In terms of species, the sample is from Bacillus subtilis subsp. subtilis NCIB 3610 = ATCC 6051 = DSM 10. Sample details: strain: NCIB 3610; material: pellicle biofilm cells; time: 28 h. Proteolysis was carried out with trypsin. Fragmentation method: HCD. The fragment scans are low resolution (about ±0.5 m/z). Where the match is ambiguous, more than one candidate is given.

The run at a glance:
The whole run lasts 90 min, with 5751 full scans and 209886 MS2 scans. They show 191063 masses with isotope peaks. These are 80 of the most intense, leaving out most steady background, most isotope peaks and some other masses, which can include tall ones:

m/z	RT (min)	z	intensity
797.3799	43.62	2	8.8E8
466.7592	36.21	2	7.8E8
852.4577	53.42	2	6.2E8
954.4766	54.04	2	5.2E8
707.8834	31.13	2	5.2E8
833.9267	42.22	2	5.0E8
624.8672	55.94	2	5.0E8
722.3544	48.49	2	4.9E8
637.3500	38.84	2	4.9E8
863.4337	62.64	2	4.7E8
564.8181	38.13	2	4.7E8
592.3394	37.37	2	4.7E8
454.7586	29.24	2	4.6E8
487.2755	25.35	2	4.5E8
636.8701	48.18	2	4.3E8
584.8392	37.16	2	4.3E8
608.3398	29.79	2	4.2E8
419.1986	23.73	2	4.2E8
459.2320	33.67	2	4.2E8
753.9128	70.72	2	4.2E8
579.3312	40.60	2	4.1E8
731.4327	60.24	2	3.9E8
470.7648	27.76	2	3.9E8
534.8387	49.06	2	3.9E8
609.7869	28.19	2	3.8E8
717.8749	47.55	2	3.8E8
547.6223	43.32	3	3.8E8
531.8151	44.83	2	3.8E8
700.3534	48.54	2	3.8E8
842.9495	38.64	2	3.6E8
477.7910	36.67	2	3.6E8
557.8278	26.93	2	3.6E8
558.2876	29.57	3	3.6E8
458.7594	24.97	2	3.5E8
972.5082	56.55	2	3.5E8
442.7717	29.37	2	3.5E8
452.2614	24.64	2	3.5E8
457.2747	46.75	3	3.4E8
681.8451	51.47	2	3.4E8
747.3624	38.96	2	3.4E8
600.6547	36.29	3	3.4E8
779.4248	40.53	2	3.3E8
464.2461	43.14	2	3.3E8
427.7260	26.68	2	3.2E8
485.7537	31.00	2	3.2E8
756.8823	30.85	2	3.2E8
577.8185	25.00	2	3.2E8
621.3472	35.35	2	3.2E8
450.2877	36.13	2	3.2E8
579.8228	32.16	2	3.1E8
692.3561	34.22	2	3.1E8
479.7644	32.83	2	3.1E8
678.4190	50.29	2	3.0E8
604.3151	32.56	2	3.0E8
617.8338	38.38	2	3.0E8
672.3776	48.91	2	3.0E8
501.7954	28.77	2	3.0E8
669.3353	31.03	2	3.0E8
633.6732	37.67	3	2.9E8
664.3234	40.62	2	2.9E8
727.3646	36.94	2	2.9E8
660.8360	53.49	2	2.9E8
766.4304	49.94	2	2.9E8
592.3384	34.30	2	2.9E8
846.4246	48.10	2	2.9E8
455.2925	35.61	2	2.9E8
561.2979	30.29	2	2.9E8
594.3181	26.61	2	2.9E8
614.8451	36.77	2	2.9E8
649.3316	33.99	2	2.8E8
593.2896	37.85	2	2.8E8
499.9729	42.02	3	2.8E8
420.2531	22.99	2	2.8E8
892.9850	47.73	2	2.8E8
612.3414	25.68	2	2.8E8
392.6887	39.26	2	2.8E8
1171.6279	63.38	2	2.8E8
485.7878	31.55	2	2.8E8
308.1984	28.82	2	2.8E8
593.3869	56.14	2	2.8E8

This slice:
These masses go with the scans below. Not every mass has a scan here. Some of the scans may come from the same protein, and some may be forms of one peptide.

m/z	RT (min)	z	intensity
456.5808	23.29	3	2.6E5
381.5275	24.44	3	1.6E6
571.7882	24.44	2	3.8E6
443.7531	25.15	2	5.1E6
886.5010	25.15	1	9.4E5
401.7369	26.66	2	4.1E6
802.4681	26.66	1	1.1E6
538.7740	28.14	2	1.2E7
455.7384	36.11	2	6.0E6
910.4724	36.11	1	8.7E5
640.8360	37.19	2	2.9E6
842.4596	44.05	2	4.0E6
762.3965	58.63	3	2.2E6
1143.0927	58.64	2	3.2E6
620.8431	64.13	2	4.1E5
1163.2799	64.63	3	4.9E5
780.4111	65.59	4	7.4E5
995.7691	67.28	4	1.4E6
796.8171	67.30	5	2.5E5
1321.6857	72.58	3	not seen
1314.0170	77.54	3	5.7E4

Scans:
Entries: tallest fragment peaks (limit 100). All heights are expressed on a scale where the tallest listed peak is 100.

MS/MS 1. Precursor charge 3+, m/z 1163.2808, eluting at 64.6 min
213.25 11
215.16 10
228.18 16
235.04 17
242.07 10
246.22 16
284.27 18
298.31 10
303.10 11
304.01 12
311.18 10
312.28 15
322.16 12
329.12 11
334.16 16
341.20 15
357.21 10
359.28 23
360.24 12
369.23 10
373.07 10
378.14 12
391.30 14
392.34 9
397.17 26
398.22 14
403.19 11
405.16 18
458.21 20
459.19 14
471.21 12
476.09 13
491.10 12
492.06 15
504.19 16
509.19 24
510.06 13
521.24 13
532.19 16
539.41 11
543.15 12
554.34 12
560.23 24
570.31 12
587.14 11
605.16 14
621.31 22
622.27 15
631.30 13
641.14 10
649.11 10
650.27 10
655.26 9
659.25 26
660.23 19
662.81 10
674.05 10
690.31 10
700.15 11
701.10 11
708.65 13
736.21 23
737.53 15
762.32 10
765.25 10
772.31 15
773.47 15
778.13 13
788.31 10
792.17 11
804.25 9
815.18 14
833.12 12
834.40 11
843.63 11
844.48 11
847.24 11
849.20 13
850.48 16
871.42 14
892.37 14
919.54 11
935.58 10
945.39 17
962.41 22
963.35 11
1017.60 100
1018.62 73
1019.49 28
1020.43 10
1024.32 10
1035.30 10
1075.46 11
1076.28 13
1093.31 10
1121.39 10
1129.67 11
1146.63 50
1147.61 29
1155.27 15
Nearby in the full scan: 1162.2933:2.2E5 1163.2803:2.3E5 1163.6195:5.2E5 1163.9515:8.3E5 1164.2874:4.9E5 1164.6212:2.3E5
What each peak is:
246.22,y2 +VK
359.28,y3 +I
458.21,y4 +V
621.31,y5 +Y
1017.60,y9
1146.63,y10 +E
341.20,b4
504.19,b5 +Y
962.41,b9
1075.46,b10 +L
843.63,b16^2
228.18,y2-18
963.35,b9 iso1
1018.62,y9 iso1
1147.61,y10 iso1
Peptide call: LAVGYTLDELKNPLTGSTYASFEPALDYVIVK
Estimated confidence: 99%

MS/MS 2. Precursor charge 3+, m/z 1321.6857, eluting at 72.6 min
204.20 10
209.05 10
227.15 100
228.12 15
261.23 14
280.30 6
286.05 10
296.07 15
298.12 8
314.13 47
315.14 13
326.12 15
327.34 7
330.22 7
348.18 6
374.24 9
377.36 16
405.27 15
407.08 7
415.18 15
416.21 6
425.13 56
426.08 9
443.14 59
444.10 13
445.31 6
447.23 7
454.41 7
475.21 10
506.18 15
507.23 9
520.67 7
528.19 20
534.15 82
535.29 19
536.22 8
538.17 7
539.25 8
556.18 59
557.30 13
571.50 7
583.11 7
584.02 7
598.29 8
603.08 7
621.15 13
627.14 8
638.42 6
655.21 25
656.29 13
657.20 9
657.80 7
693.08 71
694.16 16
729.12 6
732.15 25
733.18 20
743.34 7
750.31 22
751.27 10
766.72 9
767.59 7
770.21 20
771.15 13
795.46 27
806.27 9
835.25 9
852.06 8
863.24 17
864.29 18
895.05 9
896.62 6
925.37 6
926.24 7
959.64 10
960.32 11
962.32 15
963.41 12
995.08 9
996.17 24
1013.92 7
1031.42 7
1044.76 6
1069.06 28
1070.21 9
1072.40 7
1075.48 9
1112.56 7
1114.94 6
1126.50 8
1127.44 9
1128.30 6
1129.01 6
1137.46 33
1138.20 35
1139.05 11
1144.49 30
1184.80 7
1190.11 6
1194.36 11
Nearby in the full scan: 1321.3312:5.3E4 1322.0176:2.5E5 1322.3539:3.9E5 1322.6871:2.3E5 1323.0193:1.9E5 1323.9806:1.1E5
What each peak is:
204.20,y2 +GK
261.23,y3 +G
374.24,y4 +L
475.21,y5 +T
638.42,y6 +Y
806.27,y8 +PA
1075.48,y10 +IR
693.08,y13^2 +PVI
895.05,y17^2
959.64,y18^2 +E
995.08,y19^2 +A
1069.06,y20^2 +F
1137.46,y21^2 +H
209.05,b2 +[Gln->pyro-Glu]-QP
405.27,b4 +VP
534.15,b5 +E
621.15,b6 +S
750.31,b7 +E
863.24,b8 +I
732.15,b7-18
962.32,b9 or y9
535.29,b5 iso1
751.27,b7 iso1
Peptide call: [Gln->pyro-Glu]-QPVPESEIVDNEADALHFAESIGFPVIIRPAYTLGGK
Estimated confidence: 99%

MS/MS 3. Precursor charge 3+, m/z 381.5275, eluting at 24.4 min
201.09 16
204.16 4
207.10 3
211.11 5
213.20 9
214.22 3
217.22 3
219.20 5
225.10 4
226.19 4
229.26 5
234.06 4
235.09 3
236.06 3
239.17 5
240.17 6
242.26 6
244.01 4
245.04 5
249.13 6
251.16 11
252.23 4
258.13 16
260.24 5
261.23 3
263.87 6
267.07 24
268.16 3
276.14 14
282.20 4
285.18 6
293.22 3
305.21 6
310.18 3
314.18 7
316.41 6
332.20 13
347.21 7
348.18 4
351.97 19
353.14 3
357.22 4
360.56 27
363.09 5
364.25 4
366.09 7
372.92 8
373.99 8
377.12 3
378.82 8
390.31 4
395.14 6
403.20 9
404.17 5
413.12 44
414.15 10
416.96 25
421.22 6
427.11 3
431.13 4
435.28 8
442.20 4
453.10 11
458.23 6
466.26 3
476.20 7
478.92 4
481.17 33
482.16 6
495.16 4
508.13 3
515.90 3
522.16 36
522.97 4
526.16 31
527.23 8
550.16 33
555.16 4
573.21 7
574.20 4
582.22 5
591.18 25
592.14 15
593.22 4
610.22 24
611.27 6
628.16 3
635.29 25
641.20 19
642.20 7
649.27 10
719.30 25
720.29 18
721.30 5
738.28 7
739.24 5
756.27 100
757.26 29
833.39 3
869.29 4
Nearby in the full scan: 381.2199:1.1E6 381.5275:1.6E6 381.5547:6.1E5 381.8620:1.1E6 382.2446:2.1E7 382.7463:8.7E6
What each peak is:
276.14,y2 +EK
413.12,y3 +H
526.16,y4 +I
641.20,y5 +D
756.27,y6 +D
869.29,y7 +I
258.13,y2-18
414.15,y3 iso1
527.23,y4 iso1
642.20,y5 iso1
757.26,y6 iso1
Peptide call: SVSIDDIHEK
Estimated confidence: 98%

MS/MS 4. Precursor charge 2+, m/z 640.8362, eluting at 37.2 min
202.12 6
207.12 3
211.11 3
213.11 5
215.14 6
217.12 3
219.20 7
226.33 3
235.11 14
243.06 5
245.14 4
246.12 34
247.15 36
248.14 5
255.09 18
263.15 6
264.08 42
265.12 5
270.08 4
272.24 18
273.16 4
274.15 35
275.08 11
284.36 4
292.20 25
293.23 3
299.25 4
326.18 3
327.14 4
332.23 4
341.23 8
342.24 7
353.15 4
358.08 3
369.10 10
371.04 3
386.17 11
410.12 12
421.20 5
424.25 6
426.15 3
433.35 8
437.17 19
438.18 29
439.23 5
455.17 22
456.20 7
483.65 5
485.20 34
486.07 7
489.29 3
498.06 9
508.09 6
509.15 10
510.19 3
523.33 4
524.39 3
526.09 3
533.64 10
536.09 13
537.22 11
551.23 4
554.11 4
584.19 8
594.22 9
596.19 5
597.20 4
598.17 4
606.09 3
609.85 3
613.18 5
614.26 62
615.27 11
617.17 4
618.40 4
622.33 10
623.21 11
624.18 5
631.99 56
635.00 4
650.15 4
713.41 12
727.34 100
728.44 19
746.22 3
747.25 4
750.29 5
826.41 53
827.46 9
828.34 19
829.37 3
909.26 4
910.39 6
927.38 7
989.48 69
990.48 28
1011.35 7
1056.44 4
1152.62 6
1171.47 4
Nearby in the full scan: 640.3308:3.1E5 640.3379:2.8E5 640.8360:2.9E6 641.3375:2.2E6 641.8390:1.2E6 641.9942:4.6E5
What each peak is:
272.24,y2 +PR
386.17,y3 +N
485.20,y4 +V
614.26,y5 +E
727.34,y6 +I
826.41,y7 +V
989.48,y8 +Y
1152.62,y9 +Y
292.20,b2 +QY
455.17,b3 +Y
554.11,b4 +V
255.09,y2-17
369.10,y3-17
596.19,y5-18
274.15,b2-18
437.17,b3-18
438.18,b3-17
536.09,b4-18
264.08,a2
631.99,p-18^2
439.23,b3-17 iso1
456.20,b3 iso1
486.07,y4 iso1
615.27,y5 iso1
728.44,y6 iso1
827.46,y7 iso1
990.48,y8 iso1
Peptide call: QYYVIEVNPR
Estimated confidence: 99%

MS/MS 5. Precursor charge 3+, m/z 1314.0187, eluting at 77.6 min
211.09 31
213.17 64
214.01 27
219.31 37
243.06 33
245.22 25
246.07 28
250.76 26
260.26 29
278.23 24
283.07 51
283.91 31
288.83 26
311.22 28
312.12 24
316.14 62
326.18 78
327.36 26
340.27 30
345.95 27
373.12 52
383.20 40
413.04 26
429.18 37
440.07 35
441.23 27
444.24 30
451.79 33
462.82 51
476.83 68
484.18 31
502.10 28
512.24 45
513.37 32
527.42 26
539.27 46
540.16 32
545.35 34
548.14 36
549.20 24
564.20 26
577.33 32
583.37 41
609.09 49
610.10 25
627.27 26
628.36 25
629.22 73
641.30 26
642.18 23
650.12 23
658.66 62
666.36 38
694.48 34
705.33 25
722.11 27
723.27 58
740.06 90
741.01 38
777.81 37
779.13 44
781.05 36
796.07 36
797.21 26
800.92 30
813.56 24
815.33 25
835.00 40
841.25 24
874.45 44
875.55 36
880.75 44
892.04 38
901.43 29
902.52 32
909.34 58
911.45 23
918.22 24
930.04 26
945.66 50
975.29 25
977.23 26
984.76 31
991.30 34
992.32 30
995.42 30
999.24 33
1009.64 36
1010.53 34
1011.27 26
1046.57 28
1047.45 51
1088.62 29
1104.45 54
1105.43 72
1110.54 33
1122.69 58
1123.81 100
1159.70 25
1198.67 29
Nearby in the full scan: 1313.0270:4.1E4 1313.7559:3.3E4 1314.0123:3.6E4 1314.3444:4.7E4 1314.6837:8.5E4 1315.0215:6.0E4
What each peak is:
260.26,y2 +IK
373.12,y3 +I
444.24,y4 +A
545.35,y5 +T
874.45,y8 +ESL
945.66,y9 +A
1046.57,y10 +T
1159.70,y11 +L
213.17,b2 +VI
326.18,b3 +L
539.27,b5 +VN
1009.64,b10
1122.69,b11 +I
Peptide call: VILVNSNPATIMTDEAFADEIYFEPLTAESLTAIIK
Estimated confidence: 90%

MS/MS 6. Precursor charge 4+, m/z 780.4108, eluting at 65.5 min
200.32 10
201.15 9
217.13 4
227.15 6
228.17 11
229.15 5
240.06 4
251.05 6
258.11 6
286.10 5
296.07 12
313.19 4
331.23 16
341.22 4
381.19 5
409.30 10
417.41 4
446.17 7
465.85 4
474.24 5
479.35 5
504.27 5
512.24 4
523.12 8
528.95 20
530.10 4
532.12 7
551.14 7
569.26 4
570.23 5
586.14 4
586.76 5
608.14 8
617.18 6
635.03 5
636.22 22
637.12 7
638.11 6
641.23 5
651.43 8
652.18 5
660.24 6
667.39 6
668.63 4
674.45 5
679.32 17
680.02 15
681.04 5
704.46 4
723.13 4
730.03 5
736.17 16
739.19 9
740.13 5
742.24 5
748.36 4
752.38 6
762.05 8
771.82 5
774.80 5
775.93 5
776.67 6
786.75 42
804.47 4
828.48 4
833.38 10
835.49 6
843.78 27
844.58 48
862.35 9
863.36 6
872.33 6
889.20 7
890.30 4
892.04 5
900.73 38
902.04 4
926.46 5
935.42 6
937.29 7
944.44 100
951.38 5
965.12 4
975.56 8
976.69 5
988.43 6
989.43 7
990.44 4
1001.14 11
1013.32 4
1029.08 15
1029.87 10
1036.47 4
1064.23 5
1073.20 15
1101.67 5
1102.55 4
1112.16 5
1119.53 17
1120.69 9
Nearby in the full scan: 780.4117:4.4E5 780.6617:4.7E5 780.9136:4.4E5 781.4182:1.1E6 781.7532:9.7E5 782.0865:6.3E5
What each peak is:
331.23,y2 +RR
446.17,y3 +D
528.95,y9^2
679.32,y11^2 +WD
736.17,y12^2 +L
786.75,y13^2 +T
843.78,y14^2 +D
900.73,y15^2 +I
944.44,y16^2 +S
1029.08,y18^2 +GL
228.17,b2 +NI
523.12,b5 +GTH
636.22,b6 +L
862.35,b8 +PE
975.56,b9 +L
1119.53,b11 +SG
637.12,b6 iso1
863.36,b8 iso1
976.69,b9 iso1
1120.69,b11 iso1
Peptide call: NIGTHLPELSGLSIDTLWDLAITPDDRR
Estimated confidence: 99%

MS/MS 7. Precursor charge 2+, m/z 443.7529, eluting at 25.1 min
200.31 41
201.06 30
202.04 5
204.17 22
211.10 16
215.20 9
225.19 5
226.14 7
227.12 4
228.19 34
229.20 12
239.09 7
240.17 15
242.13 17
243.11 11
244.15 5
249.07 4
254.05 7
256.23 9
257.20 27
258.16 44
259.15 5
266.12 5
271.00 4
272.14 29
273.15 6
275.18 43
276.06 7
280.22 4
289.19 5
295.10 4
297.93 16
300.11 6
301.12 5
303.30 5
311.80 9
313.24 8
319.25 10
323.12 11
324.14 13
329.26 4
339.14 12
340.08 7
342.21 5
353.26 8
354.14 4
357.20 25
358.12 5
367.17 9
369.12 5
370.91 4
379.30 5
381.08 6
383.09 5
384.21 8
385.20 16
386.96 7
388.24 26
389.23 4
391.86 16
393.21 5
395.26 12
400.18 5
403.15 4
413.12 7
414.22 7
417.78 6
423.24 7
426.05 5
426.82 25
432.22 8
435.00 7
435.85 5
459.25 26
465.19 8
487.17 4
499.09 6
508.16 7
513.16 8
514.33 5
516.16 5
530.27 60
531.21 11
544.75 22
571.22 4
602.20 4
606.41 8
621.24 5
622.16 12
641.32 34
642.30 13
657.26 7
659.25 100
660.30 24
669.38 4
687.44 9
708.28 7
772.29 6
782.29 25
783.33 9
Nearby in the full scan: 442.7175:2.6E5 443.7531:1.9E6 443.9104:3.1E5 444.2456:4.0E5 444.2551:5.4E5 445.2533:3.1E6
What each peak is:
275.18,y2 +QK
388.24,y3 +I
459.25,y4 +A
530.27,y5 +A
659.25,y6 +E
228.19,b2 +NL
357.20,b3 +E
258.16,y2-17
211.10,b2-17
339.14,b3-18
200.31,a2
329.26,a3
358.12,b3 iso1
389.23,y3 iso1
531.21,y5 iso1
660.30,y6 iso1
Peptide call: NLEAAIQK
Estimated confidence: 99%

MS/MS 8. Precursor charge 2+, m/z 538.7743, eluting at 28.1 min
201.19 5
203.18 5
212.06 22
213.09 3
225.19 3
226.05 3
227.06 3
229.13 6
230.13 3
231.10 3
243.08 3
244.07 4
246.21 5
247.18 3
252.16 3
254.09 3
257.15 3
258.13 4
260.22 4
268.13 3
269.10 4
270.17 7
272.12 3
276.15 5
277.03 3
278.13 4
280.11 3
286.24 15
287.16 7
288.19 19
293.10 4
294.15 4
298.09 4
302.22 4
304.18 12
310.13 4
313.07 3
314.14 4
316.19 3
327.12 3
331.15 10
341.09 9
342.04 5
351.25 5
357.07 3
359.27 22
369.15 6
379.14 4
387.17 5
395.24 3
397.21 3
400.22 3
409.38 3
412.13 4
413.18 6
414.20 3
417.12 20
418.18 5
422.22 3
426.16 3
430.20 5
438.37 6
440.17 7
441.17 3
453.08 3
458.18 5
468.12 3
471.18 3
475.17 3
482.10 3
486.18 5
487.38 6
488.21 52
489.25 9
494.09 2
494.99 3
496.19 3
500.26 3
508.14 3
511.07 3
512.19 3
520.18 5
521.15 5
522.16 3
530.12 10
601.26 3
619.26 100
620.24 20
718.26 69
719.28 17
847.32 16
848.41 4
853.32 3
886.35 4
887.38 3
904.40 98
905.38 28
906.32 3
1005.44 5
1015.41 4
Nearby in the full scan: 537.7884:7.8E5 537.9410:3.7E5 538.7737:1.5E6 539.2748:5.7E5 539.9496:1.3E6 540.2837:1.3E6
What each peak is:
304.18,y2 +ER
417.12,y3 +I
488.21,y4 +A
619.26,y5 +M
718.26,y6 +V
847.32,y7 +E
904.40,y8 +G
1005.44,y9 +T
359.27,b4
458.18,b5 +V
286.24,y2-18
601.26,y5-18
886.35,y8-18
212.06,b3-18
341.09,b4-18
440.17,b5-18
331.15,a4
418.18,y3 iso1
489.25,y4 iso1
620.24,y5 iso1
719.28,y6 iso1
848.41,y7 iso1
905.38,y8 iso1
Peptide call: ATGEVMAIER
Estimated confidence: 99%

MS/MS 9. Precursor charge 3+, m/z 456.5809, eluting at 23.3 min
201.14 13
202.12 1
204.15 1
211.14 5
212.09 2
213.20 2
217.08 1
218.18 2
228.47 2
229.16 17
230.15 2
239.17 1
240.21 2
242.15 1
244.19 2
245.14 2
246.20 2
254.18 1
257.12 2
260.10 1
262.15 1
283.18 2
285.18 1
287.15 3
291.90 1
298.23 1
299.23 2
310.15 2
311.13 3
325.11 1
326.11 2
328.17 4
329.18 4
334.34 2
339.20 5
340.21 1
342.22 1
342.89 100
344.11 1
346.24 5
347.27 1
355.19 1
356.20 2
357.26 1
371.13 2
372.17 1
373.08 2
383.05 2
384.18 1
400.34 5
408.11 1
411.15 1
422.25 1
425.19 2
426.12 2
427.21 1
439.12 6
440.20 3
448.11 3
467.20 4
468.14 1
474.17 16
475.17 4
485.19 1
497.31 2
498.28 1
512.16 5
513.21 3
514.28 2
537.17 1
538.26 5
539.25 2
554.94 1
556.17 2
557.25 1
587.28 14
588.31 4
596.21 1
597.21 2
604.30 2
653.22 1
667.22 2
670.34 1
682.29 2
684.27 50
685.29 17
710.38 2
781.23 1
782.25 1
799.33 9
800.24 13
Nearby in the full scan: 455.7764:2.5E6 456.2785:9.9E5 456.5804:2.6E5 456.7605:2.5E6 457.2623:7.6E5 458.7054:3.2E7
What each peak is:
229.16,y5^3
201.14,b3^2 +FPR
587.28,b4 +W
474.17,b7^2 +PFD
342.89,y5^2 or b5^2
684.27,y5 or b5
588.31,b4 iso1
Peptide call: FPRWPFDKFK
Estimated confidence: 25%

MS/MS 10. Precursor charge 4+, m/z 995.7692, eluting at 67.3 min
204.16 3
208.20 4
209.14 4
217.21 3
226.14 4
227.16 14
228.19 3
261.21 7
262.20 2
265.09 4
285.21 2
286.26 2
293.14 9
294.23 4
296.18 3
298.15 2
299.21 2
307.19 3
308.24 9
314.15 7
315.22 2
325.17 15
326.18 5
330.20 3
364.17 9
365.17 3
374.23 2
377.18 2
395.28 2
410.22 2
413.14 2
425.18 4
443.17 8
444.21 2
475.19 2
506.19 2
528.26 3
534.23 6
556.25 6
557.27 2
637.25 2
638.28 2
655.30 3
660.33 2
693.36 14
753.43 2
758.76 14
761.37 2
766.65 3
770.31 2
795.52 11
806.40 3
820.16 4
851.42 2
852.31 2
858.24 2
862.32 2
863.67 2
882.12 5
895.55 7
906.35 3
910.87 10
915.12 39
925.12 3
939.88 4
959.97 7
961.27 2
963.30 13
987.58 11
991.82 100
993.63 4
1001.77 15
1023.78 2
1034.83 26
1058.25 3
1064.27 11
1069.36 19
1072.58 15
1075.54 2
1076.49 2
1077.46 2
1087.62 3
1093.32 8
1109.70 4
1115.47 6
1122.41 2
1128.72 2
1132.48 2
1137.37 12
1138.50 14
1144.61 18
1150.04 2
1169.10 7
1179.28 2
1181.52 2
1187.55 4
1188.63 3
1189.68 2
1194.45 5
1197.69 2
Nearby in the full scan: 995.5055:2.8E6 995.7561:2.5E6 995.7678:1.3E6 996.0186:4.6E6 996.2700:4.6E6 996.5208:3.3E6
Compared with scan 2, the neutral mass is about 17.01 Da heavier. Shared peaks include scan 2's y2, y3, y4, y8, y13^2 and y21^2. Moved by the same mass: scan 2's b2 to 226.14.
What each peak is:
204.16,y2 +GK
261.21,y3 +G
374.23,y4 +L
806.40,y8
693.36,y13^2
1137.37,y21^2
758.76,y21^3
226.14,b2 +QP
325.17,b3 +V
208.20,b2-18
307.19,b3-18
308.24,b3-17
534.23,b5-17
1076.49,b10-18
987.58,b18-18^2
Peptide call: QPVPESEIVDNEADALHFAESIGFPVIIRPAYTLGGK
Estimated confidence: 99%

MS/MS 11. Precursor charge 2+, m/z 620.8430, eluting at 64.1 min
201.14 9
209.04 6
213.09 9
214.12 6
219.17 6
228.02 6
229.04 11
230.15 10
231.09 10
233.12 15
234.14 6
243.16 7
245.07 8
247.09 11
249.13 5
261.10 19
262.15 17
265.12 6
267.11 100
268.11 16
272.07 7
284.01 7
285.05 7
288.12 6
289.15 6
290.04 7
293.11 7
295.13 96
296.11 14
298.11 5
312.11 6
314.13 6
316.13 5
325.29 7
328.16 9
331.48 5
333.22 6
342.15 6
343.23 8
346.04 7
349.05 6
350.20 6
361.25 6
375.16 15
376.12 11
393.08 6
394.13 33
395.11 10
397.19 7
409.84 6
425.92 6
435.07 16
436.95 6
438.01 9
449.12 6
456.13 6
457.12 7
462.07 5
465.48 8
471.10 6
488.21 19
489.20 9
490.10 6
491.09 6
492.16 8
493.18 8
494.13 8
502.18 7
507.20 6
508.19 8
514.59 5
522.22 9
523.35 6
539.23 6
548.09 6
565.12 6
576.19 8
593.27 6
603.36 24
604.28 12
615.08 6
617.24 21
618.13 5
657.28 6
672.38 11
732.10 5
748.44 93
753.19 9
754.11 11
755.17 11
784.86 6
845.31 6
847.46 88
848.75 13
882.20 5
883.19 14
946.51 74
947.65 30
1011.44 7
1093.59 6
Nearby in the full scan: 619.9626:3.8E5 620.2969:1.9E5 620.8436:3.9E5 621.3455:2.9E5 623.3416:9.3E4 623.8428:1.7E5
What each peak is:
375.16,y3 +LSR
488.21,y4 +L
617.24,y5 +E
748.44,y6 +M
847.46,y7 +V
946.51,y8 +V
1093.59,y9 +F
295.13,b2 +FF
394.13,b3 +V
753.19,b6 +VME
245.07,y2-17
267.11,a2
395.11,b3 iso1
618.13,y5 iso1
947.65,y8 iso1
Peptide call: FFVVMELLSR
Estimated confidence: 99%

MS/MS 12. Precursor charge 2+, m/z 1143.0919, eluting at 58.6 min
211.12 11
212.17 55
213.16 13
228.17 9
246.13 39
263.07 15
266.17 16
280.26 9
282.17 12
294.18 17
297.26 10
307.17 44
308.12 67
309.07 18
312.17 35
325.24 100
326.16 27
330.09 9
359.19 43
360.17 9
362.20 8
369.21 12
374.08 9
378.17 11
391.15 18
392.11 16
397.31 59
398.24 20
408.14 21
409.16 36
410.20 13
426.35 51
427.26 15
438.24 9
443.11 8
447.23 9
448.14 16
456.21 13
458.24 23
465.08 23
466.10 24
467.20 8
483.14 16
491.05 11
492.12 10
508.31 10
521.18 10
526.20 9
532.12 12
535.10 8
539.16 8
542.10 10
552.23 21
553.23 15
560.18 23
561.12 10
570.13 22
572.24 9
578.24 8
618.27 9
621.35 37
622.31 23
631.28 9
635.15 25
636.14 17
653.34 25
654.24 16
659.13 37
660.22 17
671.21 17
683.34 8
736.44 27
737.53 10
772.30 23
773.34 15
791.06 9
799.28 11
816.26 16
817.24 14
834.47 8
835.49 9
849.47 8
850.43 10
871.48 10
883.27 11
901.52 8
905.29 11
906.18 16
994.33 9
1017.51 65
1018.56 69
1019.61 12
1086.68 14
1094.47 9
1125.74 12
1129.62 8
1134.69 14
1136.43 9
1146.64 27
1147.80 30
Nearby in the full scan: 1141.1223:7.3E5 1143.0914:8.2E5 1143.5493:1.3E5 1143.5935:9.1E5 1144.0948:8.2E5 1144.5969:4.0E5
Relative to scan 1, this peptide measures about 1202.65 Da lighter. Shared peaks include scan 1's y2, y3, y4, y5, y9 and y10.
What each peak is:
246.13,y2 +VK
359.19,y3 +I
458.24,y4 +V
621.35,y5 +Y
736.44,y6 +D
849.47,y7 +L
1017.51,y9 +PA
1146.64,y10 +E
212.17,b2 +NP
325.24,b3 +L
426.35,b4 +T
483.14,b5 +G
570.13,b6 +S
671.21,b7 +T
834.47,b8 +Y
905.29,b9 +A
228.17,y2-18
307.17,b3-18
308.12,b3-17
408.14,b4-18
409.16,b4-17
466.10,b5-17
552.23,b6-18
653.34,b7-18
297.26,a3
360.17,y3 iso1
410.20,b4-17 iso1
427.26,b4 iso1
467.20,b5-17 iso1
737.53,y6 iso1
Peptide call: NPLTGSTYASFEPALDYVIVK
Estimated confidence: 99%

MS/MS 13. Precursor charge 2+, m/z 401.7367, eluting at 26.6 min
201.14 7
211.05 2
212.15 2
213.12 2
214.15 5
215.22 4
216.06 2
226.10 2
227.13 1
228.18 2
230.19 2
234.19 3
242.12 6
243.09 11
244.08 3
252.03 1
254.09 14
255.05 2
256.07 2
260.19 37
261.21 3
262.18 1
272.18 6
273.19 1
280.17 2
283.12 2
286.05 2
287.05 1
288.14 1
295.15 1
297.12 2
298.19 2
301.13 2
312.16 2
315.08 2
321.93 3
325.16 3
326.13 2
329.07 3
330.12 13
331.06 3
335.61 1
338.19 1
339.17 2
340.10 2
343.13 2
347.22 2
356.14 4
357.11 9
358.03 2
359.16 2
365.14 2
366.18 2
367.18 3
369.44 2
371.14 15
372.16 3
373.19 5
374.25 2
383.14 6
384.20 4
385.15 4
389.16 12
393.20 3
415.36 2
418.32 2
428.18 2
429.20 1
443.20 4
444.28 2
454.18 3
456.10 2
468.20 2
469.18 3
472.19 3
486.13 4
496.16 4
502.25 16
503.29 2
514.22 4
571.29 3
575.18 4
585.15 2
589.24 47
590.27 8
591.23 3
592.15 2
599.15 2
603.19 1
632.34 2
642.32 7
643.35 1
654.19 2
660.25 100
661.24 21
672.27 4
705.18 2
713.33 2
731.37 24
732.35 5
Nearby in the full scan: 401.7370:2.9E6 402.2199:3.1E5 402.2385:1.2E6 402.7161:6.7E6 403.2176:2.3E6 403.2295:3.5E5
What each peak is:
260.19,y2 +LK
389.16,y3 +E
502.25,y4 +L
589.24,y5 +S
660.25,y6 +A
731.37,y7 +A
214.15,b3 +AAA
242.12,y2-18
243.09,y2-17
371.14,y3-18
571.29,y5-18
642.32,y6-18
357.11,y7-18^2
503.29,y4 iso1
590.27,y5 iso1
643.35,y6-18 iso1
661.24,y6 iso1
732.35,y7 iso1
Peptide call: AAASLELK
Estimated confidence: 99%

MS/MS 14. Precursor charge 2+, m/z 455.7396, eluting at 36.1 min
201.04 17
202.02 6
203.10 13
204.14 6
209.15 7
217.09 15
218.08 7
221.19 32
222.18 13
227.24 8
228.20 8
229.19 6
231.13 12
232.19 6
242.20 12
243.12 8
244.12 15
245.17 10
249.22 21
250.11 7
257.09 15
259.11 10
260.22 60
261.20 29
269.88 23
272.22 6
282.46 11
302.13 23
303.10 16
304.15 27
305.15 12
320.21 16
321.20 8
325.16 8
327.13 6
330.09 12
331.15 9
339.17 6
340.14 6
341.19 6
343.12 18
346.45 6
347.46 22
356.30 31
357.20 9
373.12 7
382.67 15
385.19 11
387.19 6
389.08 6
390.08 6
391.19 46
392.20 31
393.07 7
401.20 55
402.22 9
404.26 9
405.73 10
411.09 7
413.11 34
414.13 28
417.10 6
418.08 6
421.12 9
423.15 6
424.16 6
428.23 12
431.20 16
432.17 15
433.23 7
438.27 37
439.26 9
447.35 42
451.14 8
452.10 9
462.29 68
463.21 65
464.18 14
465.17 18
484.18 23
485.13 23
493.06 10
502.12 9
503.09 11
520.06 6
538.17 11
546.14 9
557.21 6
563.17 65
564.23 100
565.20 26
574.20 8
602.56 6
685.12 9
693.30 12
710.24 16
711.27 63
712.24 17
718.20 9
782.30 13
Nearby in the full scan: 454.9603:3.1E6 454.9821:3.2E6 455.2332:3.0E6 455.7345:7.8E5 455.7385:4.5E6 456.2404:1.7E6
What each peak is:
260.22,y2 +IK
391.19,y3 +M
462.29,y4 +A
563.17,y5 +T
710.24,y6 +F
201.04,b2 +EA
242.20,y2-18
373.12,y3-18
330.09,b3-18
431.20,b4-18
502.12,b5-18
320.21,a3
Peptide call: EAFTAMIK
Estimated confidence: 98%

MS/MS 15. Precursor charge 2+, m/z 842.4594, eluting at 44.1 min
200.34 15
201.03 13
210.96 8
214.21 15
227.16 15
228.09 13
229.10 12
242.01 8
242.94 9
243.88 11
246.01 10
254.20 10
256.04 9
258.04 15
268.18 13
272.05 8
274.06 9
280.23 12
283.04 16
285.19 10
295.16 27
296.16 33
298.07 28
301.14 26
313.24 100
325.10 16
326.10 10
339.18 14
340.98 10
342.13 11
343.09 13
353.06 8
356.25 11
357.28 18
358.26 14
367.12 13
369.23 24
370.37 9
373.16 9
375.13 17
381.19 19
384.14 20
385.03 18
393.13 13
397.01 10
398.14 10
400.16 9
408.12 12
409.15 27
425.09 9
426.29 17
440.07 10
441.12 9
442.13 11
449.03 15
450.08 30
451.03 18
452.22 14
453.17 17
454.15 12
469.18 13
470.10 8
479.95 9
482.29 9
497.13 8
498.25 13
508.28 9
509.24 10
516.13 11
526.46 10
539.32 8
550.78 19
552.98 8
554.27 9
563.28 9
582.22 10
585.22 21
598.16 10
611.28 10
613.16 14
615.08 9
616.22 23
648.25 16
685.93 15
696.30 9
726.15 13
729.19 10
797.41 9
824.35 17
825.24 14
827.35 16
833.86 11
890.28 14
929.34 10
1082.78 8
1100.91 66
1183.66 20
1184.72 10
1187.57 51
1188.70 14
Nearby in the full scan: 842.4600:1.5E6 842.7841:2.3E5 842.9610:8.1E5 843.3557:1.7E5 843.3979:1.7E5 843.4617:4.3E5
What each peak is:
375.13,y3 +VEK
648.25,y5 +C[Carbamidomethyl]L
1100.91,y9
1187.57,y10 +S
313.24,b3 +QAL
426.29,b4 +L
497.13,b5 +A
295.16,b3-18
296.16,b3-17
285.19,a3
1188.70,y10 iso1
Peptide call: QALLASPINQC[Carbamidomethyl]LVEK
Estimated confidence: 99%

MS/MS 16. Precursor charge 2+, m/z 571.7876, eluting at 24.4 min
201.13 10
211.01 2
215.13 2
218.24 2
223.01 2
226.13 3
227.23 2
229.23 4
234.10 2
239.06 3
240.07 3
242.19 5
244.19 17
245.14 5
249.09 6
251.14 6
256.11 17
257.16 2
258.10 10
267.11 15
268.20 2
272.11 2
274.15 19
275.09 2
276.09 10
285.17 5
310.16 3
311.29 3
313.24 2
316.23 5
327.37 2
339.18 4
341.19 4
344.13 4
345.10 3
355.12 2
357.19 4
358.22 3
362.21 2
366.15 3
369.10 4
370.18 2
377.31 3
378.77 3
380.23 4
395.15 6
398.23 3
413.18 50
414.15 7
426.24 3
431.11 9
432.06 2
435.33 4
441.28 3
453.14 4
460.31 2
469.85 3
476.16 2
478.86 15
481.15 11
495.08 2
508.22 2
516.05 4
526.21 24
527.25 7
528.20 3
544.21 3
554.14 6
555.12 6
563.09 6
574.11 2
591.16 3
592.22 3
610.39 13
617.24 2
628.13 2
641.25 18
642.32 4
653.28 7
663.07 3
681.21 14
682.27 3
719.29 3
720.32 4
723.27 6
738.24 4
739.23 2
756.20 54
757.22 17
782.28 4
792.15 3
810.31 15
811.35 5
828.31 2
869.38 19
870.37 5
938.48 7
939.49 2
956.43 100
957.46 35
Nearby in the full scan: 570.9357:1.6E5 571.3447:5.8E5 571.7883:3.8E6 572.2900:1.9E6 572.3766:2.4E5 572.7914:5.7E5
Same neutral mass as scan 3, at another charge and at about the same time. The peaks in common include scan 3's y2, y3, y4, y5, y6 and y7.
What each peak is:
276.09,y2 +EK
413.18,y3 +H
526.21,y4 +I
641.25,y5 +D
756.20,y6 +D
869.38,y7 +I
956.43,y8 +S
478.86,y8^2
274.15,b3 +SVS
617.24,b6 +IDD
258.10,y2-18
395.15,y3-18
508.22,y4-18
738.24,y6-18
256.11,b3-18
414.15,y3 iso1
527.25,y4 iso1
642.32,y5 iso1
757.22,y6 iso1
870.37,y7 iso1
957.46,y8 iso1
Peptide call: SVSIDDIHEK
Estimated confidence: 99%

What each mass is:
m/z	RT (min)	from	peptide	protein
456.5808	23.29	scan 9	FPRWPFDKFK (only a guess)	carB, if the peptide is right
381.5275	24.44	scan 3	SVSIDDIHEK	carB
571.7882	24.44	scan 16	SVSIDDIHEK	carB
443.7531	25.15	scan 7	NLEAAIQK	carB
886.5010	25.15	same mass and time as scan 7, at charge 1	NLEAAIQK	carB
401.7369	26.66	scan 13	AAASLELK	carB
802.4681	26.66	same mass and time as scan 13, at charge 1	AAASLELK	carB
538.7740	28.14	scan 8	ATGEVMAIER	carB
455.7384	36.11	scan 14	EAFTAMIK	carB
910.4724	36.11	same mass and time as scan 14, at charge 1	EAFTAMIK	carB
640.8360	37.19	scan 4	QYYVIEVNPR	carB
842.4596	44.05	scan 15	QALLASPINQC[Carbamidomethyl]LVEK	carB
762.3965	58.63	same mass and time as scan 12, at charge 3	NPLTGSTYASFEPALDYVIVK	carB
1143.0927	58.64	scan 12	NPLTGSTYASFEPALDYVIVK	carB
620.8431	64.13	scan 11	FFVVMELLSR	carB
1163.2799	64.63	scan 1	LAVGYTLDELKNPLTGSTYASFEPALDYVIVK	carB
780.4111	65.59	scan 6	NIGTHLPELSGLSIDTLWDLAITPDDRR	carB
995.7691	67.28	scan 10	QPVPESEIVDNEADALHFAESIGFPVIIRPAYTLGGK	carB
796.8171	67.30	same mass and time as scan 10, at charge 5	QPVPESEIVDNEADALHFAESIGFPVIIRPAYTLGGK	carB
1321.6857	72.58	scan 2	[Gln->pyro-Glu]-QPVPESEIVDNEADALHFAESIGFPVIIRPAYTLGGK	carB
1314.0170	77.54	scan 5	VILVNSNPATIMTDEAFADEIYFEPLTAESLTAIIK	carB

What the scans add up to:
- Scans 1, 2, 3, 4, 5, 6, 7, 8, 10, 11, 12, 13, 14, 15 and 16: 13 peptides of Carbamoyl phosphate synthase arginine-specific large chain (carB, P18185). These scans cover residues 44-79, 141-177, 186-208, 293-302, 325-356 and 378-451 of its 1030 residues. Scan 9 may belong here too.